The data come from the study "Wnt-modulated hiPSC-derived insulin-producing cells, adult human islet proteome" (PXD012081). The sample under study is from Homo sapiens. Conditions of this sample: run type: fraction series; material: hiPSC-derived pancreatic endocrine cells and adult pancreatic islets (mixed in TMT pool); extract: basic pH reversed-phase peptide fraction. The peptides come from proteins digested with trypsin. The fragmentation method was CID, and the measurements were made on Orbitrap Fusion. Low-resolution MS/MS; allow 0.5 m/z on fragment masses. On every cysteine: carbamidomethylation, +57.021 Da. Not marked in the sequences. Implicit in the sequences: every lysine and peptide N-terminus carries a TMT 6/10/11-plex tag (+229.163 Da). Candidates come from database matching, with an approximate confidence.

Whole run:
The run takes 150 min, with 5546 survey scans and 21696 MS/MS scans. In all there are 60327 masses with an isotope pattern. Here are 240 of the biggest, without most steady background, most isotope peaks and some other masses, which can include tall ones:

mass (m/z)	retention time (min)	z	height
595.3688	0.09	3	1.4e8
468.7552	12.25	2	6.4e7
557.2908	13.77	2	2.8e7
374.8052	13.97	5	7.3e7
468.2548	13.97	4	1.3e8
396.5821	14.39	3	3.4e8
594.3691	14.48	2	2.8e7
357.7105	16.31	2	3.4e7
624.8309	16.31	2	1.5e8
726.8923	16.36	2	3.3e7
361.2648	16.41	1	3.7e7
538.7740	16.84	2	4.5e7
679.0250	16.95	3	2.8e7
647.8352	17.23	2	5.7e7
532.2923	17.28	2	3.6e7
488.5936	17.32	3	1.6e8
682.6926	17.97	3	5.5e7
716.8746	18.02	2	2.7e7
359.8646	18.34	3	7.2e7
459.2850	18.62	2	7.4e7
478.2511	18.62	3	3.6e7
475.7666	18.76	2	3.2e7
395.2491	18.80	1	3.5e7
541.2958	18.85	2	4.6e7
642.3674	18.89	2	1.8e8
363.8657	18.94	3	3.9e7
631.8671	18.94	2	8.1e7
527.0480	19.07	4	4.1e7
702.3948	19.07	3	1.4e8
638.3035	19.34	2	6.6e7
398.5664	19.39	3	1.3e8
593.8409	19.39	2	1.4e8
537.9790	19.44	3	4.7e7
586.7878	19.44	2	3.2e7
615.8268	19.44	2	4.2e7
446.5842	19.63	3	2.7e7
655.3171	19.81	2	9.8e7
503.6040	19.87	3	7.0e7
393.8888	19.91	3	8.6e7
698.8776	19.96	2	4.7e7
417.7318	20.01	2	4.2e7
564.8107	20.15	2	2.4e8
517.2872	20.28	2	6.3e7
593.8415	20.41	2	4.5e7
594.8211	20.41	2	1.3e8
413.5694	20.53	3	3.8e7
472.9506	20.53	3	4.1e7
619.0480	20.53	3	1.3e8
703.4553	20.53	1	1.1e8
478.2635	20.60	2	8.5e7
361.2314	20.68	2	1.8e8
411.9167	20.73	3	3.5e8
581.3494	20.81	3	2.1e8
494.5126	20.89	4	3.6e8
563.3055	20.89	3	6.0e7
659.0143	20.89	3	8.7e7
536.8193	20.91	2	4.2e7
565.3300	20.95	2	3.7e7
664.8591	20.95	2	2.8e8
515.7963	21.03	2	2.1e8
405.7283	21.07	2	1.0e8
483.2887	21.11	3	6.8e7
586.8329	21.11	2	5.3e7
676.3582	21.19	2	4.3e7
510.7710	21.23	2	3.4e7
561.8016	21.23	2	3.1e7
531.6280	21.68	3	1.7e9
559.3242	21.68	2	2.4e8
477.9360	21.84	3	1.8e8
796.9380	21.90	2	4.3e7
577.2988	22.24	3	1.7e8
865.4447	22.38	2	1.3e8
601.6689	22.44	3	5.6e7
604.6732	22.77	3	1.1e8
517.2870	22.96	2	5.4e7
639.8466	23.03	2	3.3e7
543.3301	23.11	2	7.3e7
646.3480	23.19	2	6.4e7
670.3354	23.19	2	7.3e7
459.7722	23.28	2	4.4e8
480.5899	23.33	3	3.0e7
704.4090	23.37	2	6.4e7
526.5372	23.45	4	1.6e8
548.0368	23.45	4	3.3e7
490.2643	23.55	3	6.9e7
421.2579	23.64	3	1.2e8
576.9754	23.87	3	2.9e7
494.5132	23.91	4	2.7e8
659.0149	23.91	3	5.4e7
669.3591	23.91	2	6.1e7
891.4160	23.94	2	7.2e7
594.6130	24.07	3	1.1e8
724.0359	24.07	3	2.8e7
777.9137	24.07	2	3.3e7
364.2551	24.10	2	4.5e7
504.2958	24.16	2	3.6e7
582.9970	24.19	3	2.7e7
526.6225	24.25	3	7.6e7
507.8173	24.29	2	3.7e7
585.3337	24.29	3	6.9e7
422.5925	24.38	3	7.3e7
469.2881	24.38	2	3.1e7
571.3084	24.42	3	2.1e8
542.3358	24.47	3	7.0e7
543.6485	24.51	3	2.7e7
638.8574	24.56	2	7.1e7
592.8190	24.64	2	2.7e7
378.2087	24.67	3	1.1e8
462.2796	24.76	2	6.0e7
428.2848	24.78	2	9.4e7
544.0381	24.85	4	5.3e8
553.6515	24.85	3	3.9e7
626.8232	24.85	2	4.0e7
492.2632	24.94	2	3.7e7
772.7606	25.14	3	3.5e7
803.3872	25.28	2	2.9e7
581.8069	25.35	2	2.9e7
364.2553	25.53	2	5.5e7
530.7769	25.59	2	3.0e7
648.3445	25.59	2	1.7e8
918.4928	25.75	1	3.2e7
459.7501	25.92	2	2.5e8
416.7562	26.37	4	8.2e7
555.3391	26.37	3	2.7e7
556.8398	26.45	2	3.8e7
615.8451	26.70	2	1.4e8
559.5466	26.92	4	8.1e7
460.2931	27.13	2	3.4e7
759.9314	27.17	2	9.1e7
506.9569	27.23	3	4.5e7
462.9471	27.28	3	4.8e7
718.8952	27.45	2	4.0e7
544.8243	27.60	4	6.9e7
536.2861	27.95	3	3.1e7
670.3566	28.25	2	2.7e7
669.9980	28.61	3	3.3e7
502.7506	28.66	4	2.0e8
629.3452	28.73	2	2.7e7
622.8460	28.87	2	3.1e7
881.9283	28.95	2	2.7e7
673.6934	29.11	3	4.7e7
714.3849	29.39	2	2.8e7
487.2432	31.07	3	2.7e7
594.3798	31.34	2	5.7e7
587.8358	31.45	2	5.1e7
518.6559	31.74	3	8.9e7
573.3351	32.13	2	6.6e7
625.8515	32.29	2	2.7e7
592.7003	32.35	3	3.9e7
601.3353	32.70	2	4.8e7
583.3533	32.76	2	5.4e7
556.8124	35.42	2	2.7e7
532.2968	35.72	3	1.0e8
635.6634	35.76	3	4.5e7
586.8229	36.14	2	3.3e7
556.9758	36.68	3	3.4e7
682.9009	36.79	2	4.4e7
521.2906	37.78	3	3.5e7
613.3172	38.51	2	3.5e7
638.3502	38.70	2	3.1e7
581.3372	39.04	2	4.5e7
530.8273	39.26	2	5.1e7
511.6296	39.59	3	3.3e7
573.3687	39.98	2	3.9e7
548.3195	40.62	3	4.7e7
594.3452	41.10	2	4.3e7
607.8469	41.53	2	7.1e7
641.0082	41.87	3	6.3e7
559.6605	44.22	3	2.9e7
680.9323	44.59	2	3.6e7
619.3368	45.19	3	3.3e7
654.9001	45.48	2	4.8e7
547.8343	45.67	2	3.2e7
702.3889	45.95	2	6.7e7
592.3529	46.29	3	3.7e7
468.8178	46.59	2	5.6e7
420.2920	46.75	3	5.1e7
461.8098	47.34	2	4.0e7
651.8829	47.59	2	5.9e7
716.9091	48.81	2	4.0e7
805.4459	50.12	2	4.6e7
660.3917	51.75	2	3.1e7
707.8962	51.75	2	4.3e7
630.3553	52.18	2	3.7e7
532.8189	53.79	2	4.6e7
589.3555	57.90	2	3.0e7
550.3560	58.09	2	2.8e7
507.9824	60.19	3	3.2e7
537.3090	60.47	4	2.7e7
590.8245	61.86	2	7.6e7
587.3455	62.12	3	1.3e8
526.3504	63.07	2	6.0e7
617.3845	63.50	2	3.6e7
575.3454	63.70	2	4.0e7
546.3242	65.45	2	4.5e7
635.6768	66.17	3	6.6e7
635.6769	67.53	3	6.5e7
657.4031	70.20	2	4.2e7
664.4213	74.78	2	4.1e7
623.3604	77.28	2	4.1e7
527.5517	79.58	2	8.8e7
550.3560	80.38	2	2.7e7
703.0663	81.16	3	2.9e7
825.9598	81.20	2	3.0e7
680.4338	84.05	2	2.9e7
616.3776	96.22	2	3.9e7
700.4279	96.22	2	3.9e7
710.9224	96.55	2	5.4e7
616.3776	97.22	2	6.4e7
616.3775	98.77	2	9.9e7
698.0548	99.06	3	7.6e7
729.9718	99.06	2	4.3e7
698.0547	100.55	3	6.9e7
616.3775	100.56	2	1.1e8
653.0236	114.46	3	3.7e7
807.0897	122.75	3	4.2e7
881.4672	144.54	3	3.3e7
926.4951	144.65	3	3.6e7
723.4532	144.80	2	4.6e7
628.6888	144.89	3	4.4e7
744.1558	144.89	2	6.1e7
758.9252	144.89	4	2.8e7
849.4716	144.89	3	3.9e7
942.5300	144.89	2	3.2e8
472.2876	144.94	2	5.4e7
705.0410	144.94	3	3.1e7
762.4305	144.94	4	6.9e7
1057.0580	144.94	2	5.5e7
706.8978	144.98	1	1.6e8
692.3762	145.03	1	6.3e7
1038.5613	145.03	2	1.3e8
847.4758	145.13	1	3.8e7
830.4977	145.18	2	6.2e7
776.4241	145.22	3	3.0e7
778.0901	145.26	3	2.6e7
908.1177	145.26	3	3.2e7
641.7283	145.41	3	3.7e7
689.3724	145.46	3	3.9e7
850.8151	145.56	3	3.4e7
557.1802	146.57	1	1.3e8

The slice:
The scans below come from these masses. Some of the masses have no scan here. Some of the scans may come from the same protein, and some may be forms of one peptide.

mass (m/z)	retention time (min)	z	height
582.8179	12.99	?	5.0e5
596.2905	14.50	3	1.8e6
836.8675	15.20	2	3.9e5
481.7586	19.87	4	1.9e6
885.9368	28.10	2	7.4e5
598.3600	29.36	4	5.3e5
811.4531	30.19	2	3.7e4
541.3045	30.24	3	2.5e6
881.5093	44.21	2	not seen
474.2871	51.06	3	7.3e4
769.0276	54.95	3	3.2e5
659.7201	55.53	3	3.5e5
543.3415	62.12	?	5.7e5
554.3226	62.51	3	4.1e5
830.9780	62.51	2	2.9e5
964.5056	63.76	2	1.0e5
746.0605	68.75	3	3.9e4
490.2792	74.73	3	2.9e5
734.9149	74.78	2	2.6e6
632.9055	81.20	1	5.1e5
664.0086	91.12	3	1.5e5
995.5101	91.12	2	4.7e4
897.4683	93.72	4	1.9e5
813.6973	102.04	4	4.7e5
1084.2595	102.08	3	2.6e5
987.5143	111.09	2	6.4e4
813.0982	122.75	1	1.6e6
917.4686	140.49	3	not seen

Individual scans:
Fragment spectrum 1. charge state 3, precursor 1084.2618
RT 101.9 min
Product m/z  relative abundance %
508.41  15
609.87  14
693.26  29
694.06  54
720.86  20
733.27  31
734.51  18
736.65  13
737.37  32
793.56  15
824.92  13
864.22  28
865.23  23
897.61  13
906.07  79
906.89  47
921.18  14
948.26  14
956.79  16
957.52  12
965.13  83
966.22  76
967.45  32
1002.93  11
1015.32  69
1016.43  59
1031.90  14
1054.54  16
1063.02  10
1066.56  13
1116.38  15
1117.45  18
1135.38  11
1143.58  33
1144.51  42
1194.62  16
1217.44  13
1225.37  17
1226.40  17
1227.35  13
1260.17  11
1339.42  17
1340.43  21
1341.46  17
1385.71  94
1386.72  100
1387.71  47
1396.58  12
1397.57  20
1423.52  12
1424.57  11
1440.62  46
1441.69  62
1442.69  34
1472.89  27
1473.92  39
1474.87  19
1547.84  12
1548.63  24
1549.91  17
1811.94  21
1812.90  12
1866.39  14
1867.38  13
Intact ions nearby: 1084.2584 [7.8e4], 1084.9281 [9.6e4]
Sequence: SSSLEMTPYNTPQLSPATTPANKK
Chance of being right: 99%
Source protein: GTPase-activating protein and VPS9 domain-containing protein 1 (GAPVD1, Q14C86)
Peak annotations: {"y5": 1015.32, "y5 2+": 508.41, "y6": 1116.38, "y7": 1217.44, "y9": 1385.71, "y9 2+": 693.26, "y10": 1472.89, "y11 2+": 793.56, "y13 2+": 906.07, "y14 2+": 956.79, "y17 2+": 1143.58, "b6": 864.22, "b7": 965.13, "b9": 1225.37, "b10": 1339.42, "b11": 1440.62, "b11 2+": 720.86, "b11-NH3": 1423.52, "b5 or y2": 733.27, "y9 iso1": 1386.72, "b11-NH3 iso1": 1424.57}

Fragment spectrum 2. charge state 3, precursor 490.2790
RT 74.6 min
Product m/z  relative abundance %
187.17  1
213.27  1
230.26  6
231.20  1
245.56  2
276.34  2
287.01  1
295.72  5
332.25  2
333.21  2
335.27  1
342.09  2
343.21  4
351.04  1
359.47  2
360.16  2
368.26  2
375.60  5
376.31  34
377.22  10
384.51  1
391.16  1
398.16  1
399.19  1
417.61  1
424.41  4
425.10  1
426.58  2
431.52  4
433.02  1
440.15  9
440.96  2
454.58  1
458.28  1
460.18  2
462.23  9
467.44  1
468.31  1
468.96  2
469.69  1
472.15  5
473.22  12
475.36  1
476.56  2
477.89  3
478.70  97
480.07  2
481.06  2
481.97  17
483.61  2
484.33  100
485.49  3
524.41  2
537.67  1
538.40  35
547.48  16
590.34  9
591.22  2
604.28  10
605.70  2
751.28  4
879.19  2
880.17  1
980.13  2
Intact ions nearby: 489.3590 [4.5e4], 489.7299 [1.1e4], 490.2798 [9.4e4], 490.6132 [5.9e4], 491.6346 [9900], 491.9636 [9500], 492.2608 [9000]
Sequence: CVDFQTLK
Chance of being right: 98%
Source protein: DNA replication licensing factor MCM5 (MCM5, P33992)
Peak annotations: {"y3": 590.34, "y3 2+": 295.72, "b3": 604.28, "b4": 751.28, "b5 2+": 440.15, "b7 2+": 547.48, "b7-H2O 2+": 538.40, "y1 or b4 2+": 376.31, "b6-H2O 2+ or y6-H2O 2+": 481.97, "p-H2O 3+": 484.33, "y3 iso1": 591.22}

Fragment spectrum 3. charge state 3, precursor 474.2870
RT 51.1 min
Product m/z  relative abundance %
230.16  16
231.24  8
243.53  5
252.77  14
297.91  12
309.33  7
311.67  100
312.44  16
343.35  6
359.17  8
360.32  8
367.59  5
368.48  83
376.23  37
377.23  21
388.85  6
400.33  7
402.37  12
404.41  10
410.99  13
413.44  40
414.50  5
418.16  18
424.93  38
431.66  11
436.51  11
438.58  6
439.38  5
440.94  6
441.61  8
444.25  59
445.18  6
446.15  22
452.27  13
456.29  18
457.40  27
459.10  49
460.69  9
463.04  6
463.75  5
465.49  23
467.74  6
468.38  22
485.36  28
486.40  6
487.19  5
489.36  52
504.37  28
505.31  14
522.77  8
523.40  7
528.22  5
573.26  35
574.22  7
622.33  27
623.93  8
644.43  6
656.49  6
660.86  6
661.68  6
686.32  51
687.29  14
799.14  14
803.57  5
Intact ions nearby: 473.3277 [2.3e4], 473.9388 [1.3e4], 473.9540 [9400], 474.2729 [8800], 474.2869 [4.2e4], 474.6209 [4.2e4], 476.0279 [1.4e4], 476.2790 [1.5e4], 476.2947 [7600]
Sequence: VGVHLLEPATR
Chance of being right: 99%
Source protein: Proline-rich protein 12 (PRR12, Q9ULL5)
Peak annotations: {"y4": 444.25, "y6": 686.32, "y7 2+": 400.33, "b3": 485.36, "b4": 622.33, "b4 2+": 311.67, "b5 2+": 368.48, "b6 2+": 424.93, "b7 2+": 489.36, "b10 2+": 623.93, "y5 or b9 2+": 573.26, "y4 iso1": 445.18, "b3 iso1": 486.40, "y6 iso1": 687.29}

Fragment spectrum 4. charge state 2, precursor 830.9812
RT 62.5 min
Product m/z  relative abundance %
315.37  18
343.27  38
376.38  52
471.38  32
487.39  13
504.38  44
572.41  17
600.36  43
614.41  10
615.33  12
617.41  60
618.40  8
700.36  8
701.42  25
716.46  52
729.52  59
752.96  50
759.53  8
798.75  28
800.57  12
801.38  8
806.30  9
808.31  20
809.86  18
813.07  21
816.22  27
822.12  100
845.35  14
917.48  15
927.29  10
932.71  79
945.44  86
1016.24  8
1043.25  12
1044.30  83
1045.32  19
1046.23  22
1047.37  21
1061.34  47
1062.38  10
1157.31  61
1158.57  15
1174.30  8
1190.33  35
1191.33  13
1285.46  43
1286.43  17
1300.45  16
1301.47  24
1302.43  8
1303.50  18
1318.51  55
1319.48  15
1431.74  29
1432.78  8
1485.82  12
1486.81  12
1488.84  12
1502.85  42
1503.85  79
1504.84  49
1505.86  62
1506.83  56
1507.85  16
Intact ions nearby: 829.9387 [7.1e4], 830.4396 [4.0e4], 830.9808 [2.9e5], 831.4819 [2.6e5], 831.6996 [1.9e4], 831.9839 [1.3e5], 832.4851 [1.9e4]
Sequence: LQEESEVLQK
Chance of being right: 99%
Source protein: Queuine tRNA-ribosyltransferase accessory subunit 2 (QTRT2, Q9H974)
Peak annotations: {"y1": 376.38, "y2": 504.38, "y3": 617.41, "y4": 716.46, "y5": 845.35, "y6": 932.71, "y7": 1061.34, "y8": 1190.33, "y9": 1318.51, "b1": 343.27, "b2": 471.38, "b3": 600.36, "b4": 729.52, "b5": 816.22, "b6": 945.44, "b7": 1044.30, "b9": 1285.46, "y2-NH3": 487.39, "a1": 315.37, "a3": 572.41, "a4": 701.42, "a6": 917.48, "p-H2O 2+": 822.12, "y3 iso1": 618.40, "b7 iso1": 1045.32, "y7 iso1": 1062.38, "y8 iso1": 1191.33, "b9 iso1": 1286.43, "y9 iso1": 1319.48}

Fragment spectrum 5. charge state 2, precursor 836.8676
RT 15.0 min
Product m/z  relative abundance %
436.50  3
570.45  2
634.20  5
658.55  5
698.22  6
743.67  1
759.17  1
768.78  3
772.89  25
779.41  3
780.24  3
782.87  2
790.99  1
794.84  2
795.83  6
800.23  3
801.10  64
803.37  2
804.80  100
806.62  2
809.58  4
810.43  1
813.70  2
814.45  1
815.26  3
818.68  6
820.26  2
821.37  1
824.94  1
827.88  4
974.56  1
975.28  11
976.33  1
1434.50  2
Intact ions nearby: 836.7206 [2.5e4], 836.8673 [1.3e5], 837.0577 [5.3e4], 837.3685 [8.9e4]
Sequence: SWQGTADGGM(ox)M(ox)DR
Chance of being right: 60%
Source protein: Scaffold attachment factor B1 (SAFB, Q15424), if the peptide is right
Peak annotations: {"y6": 698.22, "b7": 975.28, "p-H2O 2+": 827.88, "b7 iso1": 976.33}

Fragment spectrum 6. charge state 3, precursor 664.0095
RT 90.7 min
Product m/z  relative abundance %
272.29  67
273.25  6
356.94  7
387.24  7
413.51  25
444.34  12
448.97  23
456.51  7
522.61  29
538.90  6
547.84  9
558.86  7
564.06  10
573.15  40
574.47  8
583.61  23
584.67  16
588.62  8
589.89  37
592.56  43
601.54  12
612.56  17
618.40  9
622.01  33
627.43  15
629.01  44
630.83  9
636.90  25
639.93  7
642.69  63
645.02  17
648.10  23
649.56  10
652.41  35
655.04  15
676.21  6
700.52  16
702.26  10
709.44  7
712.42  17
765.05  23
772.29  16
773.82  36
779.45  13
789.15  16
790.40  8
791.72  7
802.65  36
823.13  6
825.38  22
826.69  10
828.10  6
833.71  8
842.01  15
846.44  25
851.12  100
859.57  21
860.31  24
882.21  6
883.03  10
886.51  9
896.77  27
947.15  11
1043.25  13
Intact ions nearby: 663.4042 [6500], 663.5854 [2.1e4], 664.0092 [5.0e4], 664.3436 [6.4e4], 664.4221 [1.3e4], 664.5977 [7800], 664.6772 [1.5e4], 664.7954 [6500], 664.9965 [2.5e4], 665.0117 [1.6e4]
Sequence: LLQQLAM(ox)TGSEEGDPR
Chance of being right: 99%
Source protein: GTPase-activating protein and VPS9 domain-containing protein 1 (GAPVD1, Q14C86)
Peak annotations: {"y2": 272.29, "y3": 387.24, "y4": 444.34, "y6": 702.26, "y8": 846.44, "y10 2+": 547.84, "y11 2+": 583.61, "y12 2+": 639.93, "b2": 456.51, "b4": 712.42, "b4 2+": 356.94, "b5": 825.38, "b6": 896.77, "b9 2+": 601.54, "b10 2+": 645.02, "b11 2+": 709.44, "b12 2+": 773.82, "b13 2+": 802.65, "b14 2+": 860.31, "y7-NH3": 772.29, "y10-H2O 2+": 538.90, "b8-H2O 2+": 564.06, "b9-H2O 2+": 592.56, "b11-H2O 2+": 700.52, "b12-H2O 2+": 765.05, "b14-H2O 2+": 851.12, "y5 or b8 2+": 573.15}

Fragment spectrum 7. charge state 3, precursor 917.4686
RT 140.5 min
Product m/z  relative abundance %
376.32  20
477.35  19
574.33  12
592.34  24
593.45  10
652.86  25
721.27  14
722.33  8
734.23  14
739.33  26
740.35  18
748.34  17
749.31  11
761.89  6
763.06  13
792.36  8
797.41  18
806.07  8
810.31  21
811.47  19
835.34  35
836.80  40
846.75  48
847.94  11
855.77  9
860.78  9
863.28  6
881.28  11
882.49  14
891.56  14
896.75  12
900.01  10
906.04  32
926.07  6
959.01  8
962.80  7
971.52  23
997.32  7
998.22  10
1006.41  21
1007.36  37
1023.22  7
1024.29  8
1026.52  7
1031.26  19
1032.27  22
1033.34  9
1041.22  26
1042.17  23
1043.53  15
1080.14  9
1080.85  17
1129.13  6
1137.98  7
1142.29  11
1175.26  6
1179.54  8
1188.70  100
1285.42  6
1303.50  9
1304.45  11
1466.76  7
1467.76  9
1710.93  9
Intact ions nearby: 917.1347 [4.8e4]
Sequence: YQNLSPVGSGAYGSVCAAFDTK
Chance of being right: 99%
Source protein: Mitogen-activated protein kinase 14 (MAPK14, Q16539)
Peak annotations: {"y1": 376.32, "y2": 477.35, "y3": 592.34, "y4": 739.33, "y5": 810.31, "y6": 881.28, "y7": 1041.22, "y15 2+": 860.78, "y21 2+": 1179.54, "b4": 748.34, "b5": 835.34, "b11": 1303.50, "b12": 1466.76, "b12 2+": 734.23, "b14 2+": 806.07, "b15 2+": 855.77, "b18 2+": 1006.41, "b19 2+": 1080.14, "b20 2+": 1137.98, "y3-H2O": 574.33, "y4-H2O": 721.27, "y5-H2O": 792.36, "y6-H2O": 863.28, "b15-H2O 2+": 846.75, "b18-H2O 2+": 997.32, "y3 iso1": 593.45, "y4-H2O iso1": 722.33, "b4 iso1": 749.31}

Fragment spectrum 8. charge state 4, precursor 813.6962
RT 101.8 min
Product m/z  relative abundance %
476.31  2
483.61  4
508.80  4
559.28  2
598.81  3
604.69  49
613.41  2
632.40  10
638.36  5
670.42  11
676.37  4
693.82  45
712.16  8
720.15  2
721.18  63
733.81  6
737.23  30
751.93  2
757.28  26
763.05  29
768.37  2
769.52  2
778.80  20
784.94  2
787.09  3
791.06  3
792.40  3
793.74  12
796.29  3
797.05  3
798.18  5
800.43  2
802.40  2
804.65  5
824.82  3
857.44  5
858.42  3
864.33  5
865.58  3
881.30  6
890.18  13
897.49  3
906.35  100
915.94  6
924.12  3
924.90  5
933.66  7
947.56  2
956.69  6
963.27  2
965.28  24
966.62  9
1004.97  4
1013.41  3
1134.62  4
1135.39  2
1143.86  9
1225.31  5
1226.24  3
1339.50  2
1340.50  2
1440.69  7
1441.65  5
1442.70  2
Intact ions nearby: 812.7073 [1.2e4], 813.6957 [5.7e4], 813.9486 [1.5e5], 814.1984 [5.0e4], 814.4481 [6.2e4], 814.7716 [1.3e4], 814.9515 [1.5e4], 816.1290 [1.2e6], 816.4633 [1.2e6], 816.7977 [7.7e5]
Sequence: SSSLEMTPYNTPQLSPATTPANKK via the M+1 peak
Chance of being right: 95%
Source protein: GTPase-activating protein and VPS9 domain-containing protein 1 (GAPVD1, Q14C86)
Peak annotations: {"y9 2+": 693.82, "y10 2+": 737.23, "y11 2+": 793.74, "y13 2+": 906.35, "y14 2+": 956.69, "y17 2+": 1143.86, "y17 3+": 763.05, "b11": 1440.69, "b11 2+": 721.18, "b14 2+": 890.18, "b15 2+": 933.66, "y14-H2O 3+": 632.40, "y13 3+ or b4": 604.69, "b10 2+ or y15-H2O 3+": 670.42, "b11 iso1": 1441.65}

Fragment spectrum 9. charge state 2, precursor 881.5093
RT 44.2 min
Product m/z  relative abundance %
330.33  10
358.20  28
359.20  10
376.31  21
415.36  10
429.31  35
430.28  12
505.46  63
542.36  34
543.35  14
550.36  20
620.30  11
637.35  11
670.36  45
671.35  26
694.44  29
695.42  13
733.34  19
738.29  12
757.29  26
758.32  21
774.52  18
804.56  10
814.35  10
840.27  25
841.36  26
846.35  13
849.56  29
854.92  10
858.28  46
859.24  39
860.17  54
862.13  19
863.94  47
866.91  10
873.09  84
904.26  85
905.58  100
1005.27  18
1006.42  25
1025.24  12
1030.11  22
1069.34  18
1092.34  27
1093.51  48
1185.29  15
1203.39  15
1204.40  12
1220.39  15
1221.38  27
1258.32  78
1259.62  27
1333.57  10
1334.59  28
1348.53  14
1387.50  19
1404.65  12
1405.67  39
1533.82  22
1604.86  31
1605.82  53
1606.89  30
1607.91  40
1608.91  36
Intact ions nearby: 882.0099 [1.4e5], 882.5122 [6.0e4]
Sequence: QALQSTPLGSSSK
Chance of being right: 99%
Source protein: Protein transport protein Sec16A (SEC16A, O15027)
Peak annotations: {"y1": 376.31, "y3": 550.36, "y4": 637.35, "y5": 694.44, "y7": 904.26, "y9": 1092.34, "y11": 1333.57, "y12": 1404.65, "b1": 358.20, "b2": 429.31, "b3": 542.36, "b4": 670.36, "b5": 757.29, "b6": 858.28, "y4-NH3": 620.30, "b6-NH3": 841.36, "a1": 330.33, "b1 iso1": 359.20, "b2 iso1": 430.28, "b3 iso1": 543.35, "b4 iso1": 671.35, "y5 iso1": 695.42}

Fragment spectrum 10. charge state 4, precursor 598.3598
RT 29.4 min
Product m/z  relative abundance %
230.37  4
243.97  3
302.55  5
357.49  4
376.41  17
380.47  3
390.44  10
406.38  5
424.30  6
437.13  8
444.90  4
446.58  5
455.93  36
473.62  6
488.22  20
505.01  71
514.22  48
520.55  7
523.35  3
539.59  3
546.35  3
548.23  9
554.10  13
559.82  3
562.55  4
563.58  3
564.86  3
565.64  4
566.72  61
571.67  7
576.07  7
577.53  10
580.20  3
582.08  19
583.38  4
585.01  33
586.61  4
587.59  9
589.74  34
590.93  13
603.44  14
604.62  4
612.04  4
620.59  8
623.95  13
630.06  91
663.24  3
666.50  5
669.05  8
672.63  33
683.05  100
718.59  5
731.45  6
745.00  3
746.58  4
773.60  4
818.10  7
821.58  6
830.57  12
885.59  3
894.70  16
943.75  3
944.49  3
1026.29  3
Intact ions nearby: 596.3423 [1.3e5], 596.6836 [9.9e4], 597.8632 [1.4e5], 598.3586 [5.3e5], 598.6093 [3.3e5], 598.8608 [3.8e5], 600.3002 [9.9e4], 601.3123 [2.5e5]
Sequence: ATGQSHKPVPPTQVQK
Chance of being right: 99%
Source protein: Calcium-dependent secretion activator 1 (CADPS, Q9ULU8)
Peak annotations: {"y1": 376.41, "y3": 603.44, "y7 2+": 514.22, "y9 2+": 612.04, "b4": 587.59, "b7 2+": 585.01, "b9 2+": 683.05, "b9 3+": 455.93, "b10 3+": 488.22, "b12 2+": 830.57, "b12 3+": 554.10, "b13 2+": 894.70, "b14 3+": 630.06, "b15 3+": 672.63, "y3 iso1": 604.62}

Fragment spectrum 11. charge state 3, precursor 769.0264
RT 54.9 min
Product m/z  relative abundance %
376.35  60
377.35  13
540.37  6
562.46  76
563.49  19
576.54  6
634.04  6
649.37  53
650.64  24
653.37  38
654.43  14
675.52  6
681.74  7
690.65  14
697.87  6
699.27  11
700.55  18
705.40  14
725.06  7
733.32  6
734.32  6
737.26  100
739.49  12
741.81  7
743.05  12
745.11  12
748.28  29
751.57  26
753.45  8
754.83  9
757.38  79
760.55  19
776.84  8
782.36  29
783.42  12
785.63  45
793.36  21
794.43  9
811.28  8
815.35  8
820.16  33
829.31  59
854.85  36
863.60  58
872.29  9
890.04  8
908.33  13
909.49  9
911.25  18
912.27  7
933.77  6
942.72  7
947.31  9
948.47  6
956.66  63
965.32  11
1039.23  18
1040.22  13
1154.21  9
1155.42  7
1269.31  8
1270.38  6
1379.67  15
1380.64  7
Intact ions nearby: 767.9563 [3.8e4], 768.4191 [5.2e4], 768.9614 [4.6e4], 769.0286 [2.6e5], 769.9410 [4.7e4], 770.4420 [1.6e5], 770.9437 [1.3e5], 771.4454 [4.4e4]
Sequence: M(ox)YIEEQDDQDGSSWK
Chance of being right: 99%
Source protein: Remodeling and spacing factor 1 (RSF1, Q96T23)
Peak annotations: {"y1": 376.35, "y2": 562.46, "y3": 649.37, "y5": 793.36, "y6": 908.33, "y8 2+": 576.54, "y9 2+": 634.04, "y10 2+": 697.87, "b2": 540.37, "b3": 653.37, "b4": 782.36, "b5": 911.25, "b9 2+": 699.27, "b11 2+": 785.63, "b12 2+": 829.31, "b13 2+": 872.29, "y11-H2O 2+": 753.45, "b9-H2O": 1379.67, "b12-H2O 2+": 820.16, "b13-H2O 2+": 863.60, "b14 2+ or y14 2+": 965.32, "y1 iso1": 377.35, "y2 iso1": 563.49, "b3 iso1": 654.43, "b4 iso1": 783.42, "y5 iso1": 794.43, "y6 iso1": 909.49, "b5 iso1": 912.27, "b9-H2O iso1": 1380.64}

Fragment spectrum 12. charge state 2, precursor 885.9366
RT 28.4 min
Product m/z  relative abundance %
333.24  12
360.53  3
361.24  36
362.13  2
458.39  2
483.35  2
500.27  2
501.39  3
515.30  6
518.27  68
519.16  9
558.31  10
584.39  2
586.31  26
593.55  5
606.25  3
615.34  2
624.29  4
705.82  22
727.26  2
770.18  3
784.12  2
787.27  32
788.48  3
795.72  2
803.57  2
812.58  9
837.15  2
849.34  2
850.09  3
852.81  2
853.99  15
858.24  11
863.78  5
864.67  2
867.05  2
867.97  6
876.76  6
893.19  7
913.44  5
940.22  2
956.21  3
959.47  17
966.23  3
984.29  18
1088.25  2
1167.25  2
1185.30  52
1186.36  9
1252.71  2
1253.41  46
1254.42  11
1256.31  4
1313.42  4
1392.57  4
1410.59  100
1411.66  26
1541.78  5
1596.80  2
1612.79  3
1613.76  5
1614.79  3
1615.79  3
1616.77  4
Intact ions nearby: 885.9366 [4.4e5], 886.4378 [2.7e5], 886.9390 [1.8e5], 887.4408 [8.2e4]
Sequence: MPGAPETAPGDGAGASR
Chance of being right: 99%
Source protein: Rho-associated protein kinase 2 (ROCK2, O75116)
Peak annotations: {"y6": 518.27, "y9": 787.27, "y10": 858.24, "y11": 959.47, "y13": 1185.30, "y13 2+": 593.55, "y15": 1313.42, "y16": 1410.59, "y16 2+": 705.82, "b1": 361.24, "b3": 515.30, "b4": 586.31, "b6": 812.58, "b7": 913.44, "b8": 984.29, "b11": 1253.41, "b16": 1596.80, "y6-H2O": 500.27, "y9-NH3": 770.18, "y16-H2O": 1392.57, "a4": 558.31, "y3 or a1": 333.24, "b1 iso1": 362.13, "y6 iso1": 519.16, "y13 iso1": 1186.36, "b11 iso1": 1254.42, "y16 iso1": 1411.66}

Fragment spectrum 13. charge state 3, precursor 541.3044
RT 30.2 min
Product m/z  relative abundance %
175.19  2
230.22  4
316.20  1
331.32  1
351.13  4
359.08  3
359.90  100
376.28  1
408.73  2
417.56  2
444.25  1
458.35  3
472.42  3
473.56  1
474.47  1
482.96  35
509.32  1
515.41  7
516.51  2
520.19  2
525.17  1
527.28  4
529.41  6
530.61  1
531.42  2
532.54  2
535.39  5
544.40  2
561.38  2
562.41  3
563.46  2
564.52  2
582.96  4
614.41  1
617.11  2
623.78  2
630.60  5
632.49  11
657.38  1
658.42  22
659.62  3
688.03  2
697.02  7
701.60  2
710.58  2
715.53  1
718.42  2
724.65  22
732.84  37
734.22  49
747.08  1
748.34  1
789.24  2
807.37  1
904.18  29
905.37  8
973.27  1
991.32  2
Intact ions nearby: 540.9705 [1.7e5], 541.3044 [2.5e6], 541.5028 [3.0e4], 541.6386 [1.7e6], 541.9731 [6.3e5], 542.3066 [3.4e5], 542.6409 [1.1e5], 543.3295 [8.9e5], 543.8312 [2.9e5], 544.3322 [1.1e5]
Sequence: EVAEMDSVKR
Chance of being right: 99%
Source protein: Epiplakin (EPPK1, P58107)
Peak annotations: {"y1": 175.19, "y2": 532.54, "y4 2+": 359.90, "y5 2+": 417.56, "y6 2+": 482.96, "y8 2+": 582.96, "y9 2+": 632.49, "b1": 359.08, "b2": 458.35, "b3": 529.41, "b4": 658.42, "b6": 904.18, "b9 2+": 724.65, "y2-NH3": 515.41, "y2-NH3 iso1": 516.51, "b6 iso1": 905.37}

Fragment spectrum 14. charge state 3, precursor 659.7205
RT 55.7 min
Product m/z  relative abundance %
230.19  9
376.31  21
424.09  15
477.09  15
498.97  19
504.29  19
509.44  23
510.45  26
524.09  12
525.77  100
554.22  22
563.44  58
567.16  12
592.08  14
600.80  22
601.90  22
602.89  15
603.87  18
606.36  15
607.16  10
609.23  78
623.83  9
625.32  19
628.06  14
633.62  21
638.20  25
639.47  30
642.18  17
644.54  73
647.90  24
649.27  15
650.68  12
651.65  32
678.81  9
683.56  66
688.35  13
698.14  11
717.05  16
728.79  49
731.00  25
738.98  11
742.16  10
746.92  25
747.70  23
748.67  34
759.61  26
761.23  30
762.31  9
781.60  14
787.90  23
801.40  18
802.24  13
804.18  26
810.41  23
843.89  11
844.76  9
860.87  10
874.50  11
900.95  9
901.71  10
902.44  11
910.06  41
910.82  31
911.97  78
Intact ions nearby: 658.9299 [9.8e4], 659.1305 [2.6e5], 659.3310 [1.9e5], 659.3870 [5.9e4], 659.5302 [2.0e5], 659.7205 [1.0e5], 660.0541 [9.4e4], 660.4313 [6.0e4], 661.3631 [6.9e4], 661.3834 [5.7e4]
Sequence: EGETDGIAELKK
Chance of being right: 90%
Source protein: Zinc phosphodiesterase ELAC protein 1 (ELAC1, Q9H777)
Peak annotations: {"y1": 376.31, "y7 2+": 609.23, "y9 2+": 717.05, "y10 2+": 781.60, "b5": 761.23, "b5 iso1": 762.31}

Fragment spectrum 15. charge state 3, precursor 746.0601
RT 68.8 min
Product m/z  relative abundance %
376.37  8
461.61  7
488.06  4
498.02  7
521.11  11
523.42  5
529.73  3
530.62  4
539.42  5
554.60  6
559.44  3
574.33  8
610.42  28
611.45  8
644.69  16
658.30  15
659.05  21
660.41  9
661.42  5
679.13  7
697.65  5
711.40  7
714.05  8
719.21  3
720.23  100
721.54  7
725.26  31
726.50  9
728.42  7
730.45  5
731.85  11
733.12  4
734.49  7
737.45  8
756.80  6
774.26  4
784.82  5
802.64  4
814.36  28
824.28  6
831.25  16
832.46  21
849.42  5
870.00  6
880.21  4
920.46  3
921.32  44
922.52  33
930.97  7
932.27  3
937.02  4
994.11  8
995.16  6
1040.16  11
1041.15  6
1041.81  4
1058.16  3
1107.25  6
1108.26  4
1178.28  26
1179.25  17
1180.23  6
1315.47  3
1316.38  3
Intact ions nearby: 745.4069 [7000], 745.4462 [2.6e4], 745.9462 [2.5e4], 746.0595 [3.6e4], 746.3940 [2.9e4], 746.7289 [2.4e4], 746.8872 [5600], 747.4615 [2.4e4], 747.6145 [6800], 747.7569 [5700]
Sequence: SAADAEGYLAHPVN(deam)AYK
Chance of being right: 98%
Source protein: Prolyl 4-hydroxylase subunit alpha-2 (P4HA2, O15460)
Peak annotations: {"y1": 376.37, "y3": 610.42, "y4": 725.26, "y5": 824.28, "y6": 921.32, "y11 2+": 731.85, "b4": 574.33, "b6": 774.26, "b7": 831.25, "b10": 1178.28, "b11": 1315.47, "b11 2+": 658.30, "b15 2+": 849.42, "b16 2+": 930.97, "y2-H2O": 521.11, "y3 iso1": 611.45, "y6 iso1": 922.52, "b10 iso1": 1179.25, "b11 iso1": 1316.38}

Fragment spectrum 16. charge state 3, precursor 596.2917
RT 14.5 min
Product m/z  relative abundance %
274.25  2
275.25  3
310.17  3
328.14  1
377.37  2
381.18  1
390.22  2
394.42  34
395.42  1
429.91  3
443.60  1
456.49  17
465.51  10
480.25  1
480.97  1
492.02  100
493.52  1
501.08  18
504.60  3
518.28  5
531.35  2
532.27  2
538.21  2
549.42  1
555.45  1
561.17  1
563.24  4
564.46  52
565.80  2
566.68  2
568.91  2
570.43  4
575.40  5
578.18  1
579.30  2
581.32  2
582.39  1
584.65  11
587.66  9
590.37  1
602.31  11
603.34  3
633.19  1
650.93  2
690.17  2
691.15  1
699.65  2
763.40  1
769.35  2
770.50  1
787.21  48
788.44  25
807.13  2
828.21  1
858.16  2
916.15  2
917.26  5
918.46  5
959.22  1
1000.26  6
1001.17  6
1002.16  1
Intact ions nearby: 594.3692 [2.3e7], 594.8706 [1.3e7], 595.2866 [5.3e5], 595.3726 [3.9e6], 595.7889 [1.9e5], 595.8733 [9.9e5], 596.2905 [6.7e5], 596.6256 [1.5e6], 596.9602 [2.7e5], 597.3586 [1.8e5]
Against scan 12, the neutral mass is about 15.99 Da heavier. Shared peaks include that scan's y6 and y9. Moved by the same mass: scan 12's b3 to 531.35, b4 to 602.31, b8 to 1000.26.
Sequence: M(ox)PGAPETAPGDGAGASR
Chance of being right: 99%
Source protein: Rho-associated protein kinase 2 (ROCK2, O75116)
Peak annotations: {"y4": 390.22, "y6": 518.28, "y9": 787.21, "y9 2+": 394.42, "y10 2+": 429.91, "b3": 531.35, "b4": 602.31, "b7 2+": 465.51, "b8": 1000.26, "b8-H2O 2+": 492.02, "b10-H2O 2+": 568.91, "b8 2+ or y6-NH3": 501.08, "y13-NH3 2+ or y13-H2O 2+": 584.65, "b4 iso1": 603.34}

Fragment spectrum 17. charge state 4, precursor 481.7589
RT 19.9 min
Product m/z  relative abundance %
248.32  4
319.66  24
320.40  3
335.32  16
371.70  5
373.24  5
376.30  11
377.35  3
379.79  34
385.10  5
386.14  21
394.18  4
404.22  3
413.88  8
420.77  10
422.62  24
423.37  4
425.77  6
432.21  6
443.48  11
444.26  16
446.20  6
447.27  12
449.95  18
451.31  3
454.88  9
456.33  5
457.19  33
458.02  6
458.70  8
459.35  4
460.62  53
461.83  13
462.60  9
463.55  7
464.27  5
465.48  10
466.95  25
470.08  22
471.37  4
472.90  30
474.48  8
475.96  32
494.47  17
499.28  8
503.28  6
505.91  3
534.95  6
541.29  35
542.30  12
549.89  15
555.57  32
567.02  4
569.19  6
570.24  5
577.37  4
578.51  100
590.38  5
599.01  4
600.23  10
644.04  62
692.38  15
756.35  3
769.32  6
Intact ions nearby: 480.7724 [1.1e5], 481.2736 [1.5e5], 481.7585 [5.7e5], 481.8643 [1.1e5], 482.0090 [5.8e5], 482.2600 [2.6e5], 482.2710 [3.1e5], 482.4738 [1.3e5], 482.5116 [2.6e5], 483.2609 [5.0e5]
Sequence: VDPPMGEEGNHKR
Chance of being right: 98%
Source protein: La-related protein 1 (LARP1, Q6PKG0)
Peak annotations: {"y3 2+": 335.32, "y5 2+": 420.77, "y7 2+": 549.89, "y8 2+": 578.51, "y8 3+": 386.14, "y9 2+": 644.04, "y10 2+": 692.38, "y11 3+": 494.47, "b2": 444.26, "b3": 541.29, "b5": 769.32, "b6 2+": 413.88, "b3 iso1": 542.30}

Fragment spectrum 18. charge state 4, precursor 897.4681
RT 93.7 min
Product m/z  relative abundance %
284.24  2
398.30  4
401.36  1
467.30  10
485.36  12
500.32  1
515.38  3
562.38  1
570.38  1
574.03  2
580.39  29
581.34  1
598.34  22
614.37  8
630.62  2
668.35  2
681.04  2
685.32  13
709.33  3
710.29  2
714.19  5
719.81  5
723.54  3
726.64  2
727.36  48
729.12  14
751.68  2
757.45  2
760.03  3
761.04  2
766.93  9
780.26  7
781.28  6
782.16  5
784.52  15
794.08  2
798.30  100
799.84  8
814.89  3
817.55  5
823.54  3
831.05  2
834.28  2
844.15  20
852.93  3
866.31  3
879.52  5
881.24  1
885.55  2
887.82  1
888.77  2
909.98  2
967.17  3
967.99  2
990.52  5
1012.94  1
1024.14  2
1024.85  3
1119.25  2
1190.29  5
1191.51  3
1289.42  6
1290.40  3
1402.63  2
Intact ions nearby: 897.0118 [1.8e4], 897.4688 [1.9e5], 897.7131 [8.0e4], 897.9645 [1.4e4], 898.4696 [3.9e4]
Sequence: KLTEESLTSDAANDNHIVAEGVSEESLNR
Chance of being right: 90%
Source protein: Tetratricopeptide repeat protein 39C (TTC39C, Q8N584)
Peak annotations: {"y8 2+": 467.30, "y10": 1119.25, "y12": 1289.42, "b8 2+": 681.04, "b12 2+": 852.93, "b17 3+": 766.93, "b18 3+": 799.84, "b3-NH3": 784.52, "y6-H2O or b16 3+": 729.12, "y12 iso1": 1290.40}

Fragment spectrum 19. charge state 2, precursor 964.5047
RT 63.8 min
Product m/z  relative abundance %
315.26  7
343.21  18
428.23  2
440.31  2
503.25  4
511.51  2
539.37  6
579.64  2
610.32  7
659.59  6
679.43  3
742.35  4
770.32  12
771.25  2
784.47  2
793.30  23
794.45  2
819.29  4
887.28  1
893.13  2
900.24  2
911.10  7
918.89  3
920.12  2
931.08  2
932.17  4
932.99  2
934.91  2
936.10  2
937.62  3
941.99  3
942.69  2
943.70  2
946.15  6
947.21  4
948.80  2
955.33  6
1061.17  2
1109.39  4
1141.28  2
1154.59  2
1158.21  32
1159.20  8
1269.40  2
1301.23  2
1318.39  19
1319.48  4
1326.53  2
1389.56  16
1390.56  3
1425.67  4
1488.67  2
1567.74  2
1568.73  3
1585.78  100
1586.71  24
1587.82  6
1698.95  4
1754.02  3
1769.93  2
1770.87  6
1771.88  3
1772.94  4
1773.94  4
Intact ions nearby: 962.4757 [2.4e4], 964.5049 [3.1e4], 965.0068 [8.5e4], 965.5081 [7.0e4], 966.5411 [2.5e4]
Sequence: LPVACPNQCGVGTVAR
Chance of being right: 99%
Source protein: TNF receptor-associated factor 4 (TRAF4, Q9BUZ4)
Peak annotations: {"y5": 503.25, "y8": 819.29, "y11": 1158.21, "y11 2+": 579.64, "y12": 1318.39, "y13": 1389.56, "y14": 1488.67, "y15": 1585.78, "y15 2+": 793.30, "b1": 343.21, "b2": 440.31, "b3": 539.37, "b4": 610.32, "b5": 770.32, "b8": 1109.39, "b10": 1326.53, "b11": 1425.67, "b15": 1754.02, "y4-H2O": 428.23, "y15-NH3": 1568.73, "a1": 315.26, "a5": 742.35, "p-H2O 2+": 955.33, "b5 iso1": 771.25, "y11 iso1": 1159.20, "y12 iso1": 1319.48, "y13 iso1": 1390.56, "y15 iso1": 1586.71}

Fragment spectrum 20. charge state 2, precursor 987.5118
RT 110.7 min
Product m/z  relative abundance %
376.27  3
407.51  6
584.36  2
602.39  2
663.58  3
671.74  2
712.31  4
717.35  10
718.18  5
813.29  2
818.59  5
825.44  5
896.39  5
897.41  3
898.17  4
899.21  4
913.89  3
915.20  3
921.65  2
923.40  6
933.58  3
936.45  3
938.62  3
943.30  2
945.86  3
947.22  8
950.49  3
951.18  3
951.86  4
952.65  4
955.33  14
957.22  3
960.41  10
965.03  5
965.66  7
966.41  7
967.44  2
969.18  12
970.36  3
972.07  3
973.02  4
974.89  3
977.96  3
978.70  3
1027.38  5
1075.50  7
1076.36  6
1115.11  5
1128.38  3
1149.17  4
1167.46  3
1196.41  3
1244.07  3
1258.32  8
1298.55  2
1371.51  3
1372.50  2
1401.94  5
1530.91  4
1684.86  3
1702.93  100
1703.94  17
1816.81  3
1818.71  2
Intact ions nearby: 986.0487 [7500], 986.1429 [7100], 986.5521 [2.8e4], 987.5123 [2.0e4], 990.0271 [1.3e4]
Against scan 6, the neutral mass is about 16.00 Da lighter. Recurring here: scan 6's b4, b5 and b6.
Sequence: LLQQLAMTGSEEGDPR
Chance of being right: 99%
Source protein: GTPase-activating protein and VPS9 domain-containing protein 1 (GAPVD1, Q14C86)
Peak annotations: {"y9": 947.22, "b3": 584.36, "b4": 712.31, "b5": 825.44, "b6": 896.39, "b7": 1027.38, "b12": 1530.91, "b14": 1702.93, "b9-H2O": 1167.46, "b14-H2O": 1684.86, "b6 iso1": 897.41, "b14 iso1": 1703.94}

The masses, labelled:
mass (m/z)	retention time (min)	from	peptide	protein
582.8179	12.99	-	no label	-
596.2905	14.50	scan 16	M(ox)PGAPETAPGDGAGASR	ROCK2
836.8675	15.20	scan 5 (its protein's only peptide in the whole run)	SWQGTADGGM(ox)M(ox)DR (uncertain)	SAFB, if the peptide is right (rests on one peptide)
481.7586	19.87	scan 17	VDPPMGEEGNHKR	LARP1
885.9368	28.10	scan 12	MPGAPETAPGDGAGASR	ROCK2
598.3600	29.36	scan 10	ATGQSHKPVPPTQVQK	CADPS
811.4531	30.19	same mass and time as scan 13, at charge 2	EVAEMDSVKR	EPPK1
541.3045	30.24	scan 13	EVAEMDSVKR	EPPK1
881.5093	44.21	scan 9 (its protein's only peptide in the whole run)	QALQSTPLGSSSK	SEC16A (rests on one peptide)
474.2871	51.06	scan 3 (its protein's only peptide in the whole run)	VGVHLLEPATR	PRR12 (rests on one peptide)
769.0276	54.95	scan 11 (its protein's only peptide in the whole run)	M(ox)YIEEQDDQDGSSWK	RSF1 (rests on one peptide)
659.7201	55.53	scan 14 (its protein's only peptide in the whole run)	EGETDGIAELKK	ELAC1 (rests on one peptide)
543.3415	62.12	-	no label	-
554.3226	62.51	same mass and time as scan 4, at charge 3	LQEESEVLQK	QTRT2
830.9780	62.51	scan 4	LQEESEVLQK	QTRT2
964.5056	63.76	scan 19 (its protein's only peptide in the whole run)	LPVACPNQCGVGTVAR	TRAF4 (rests on one peptide)
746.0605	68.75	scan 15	SAADAEGYLAHPVN(deam)AYK	P4HA2
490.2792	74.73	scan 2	CVDFQTLK	MCM5
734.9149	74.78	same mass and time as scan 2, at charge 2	CVDFQTLK	MCM5
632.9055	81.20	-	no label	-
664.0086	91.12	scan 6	LLQQLAM(ox)TGSEEGDPR	GAPVD1
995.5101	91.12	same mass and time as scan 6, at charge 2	LLQQLAM(ox)TGSEEGDPR	GAPVD1
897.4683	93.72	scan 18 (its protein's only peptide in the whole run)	KLTEESLTSDAANDNHIVAEGVSEESLNR	TTC39C (rests on one peptide)
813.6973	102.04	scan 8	SSSLEMTPYNTPQLSPATTPANKK via the M+1 peak	GAPVD1
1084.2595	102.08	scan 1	SSSLEMTPYNTPQLSPATTPANKK	GAPVD1
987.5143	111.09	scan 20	LLQQLAMTGSEEGDPR	GAPVD1
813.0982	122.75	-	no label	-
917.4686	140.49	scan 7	YQNLSPVGSGAYGSVCAAFDTK	MAPK14

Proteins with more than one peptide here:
- Scans 1, 6, 8 and 20: 2 peptides of GTPase-activating protein and VPS9 domain-containing protein 1 (GAPVD1, Q14C86). These scans cover residues 347-362 and 452-475 of its 1478 residues.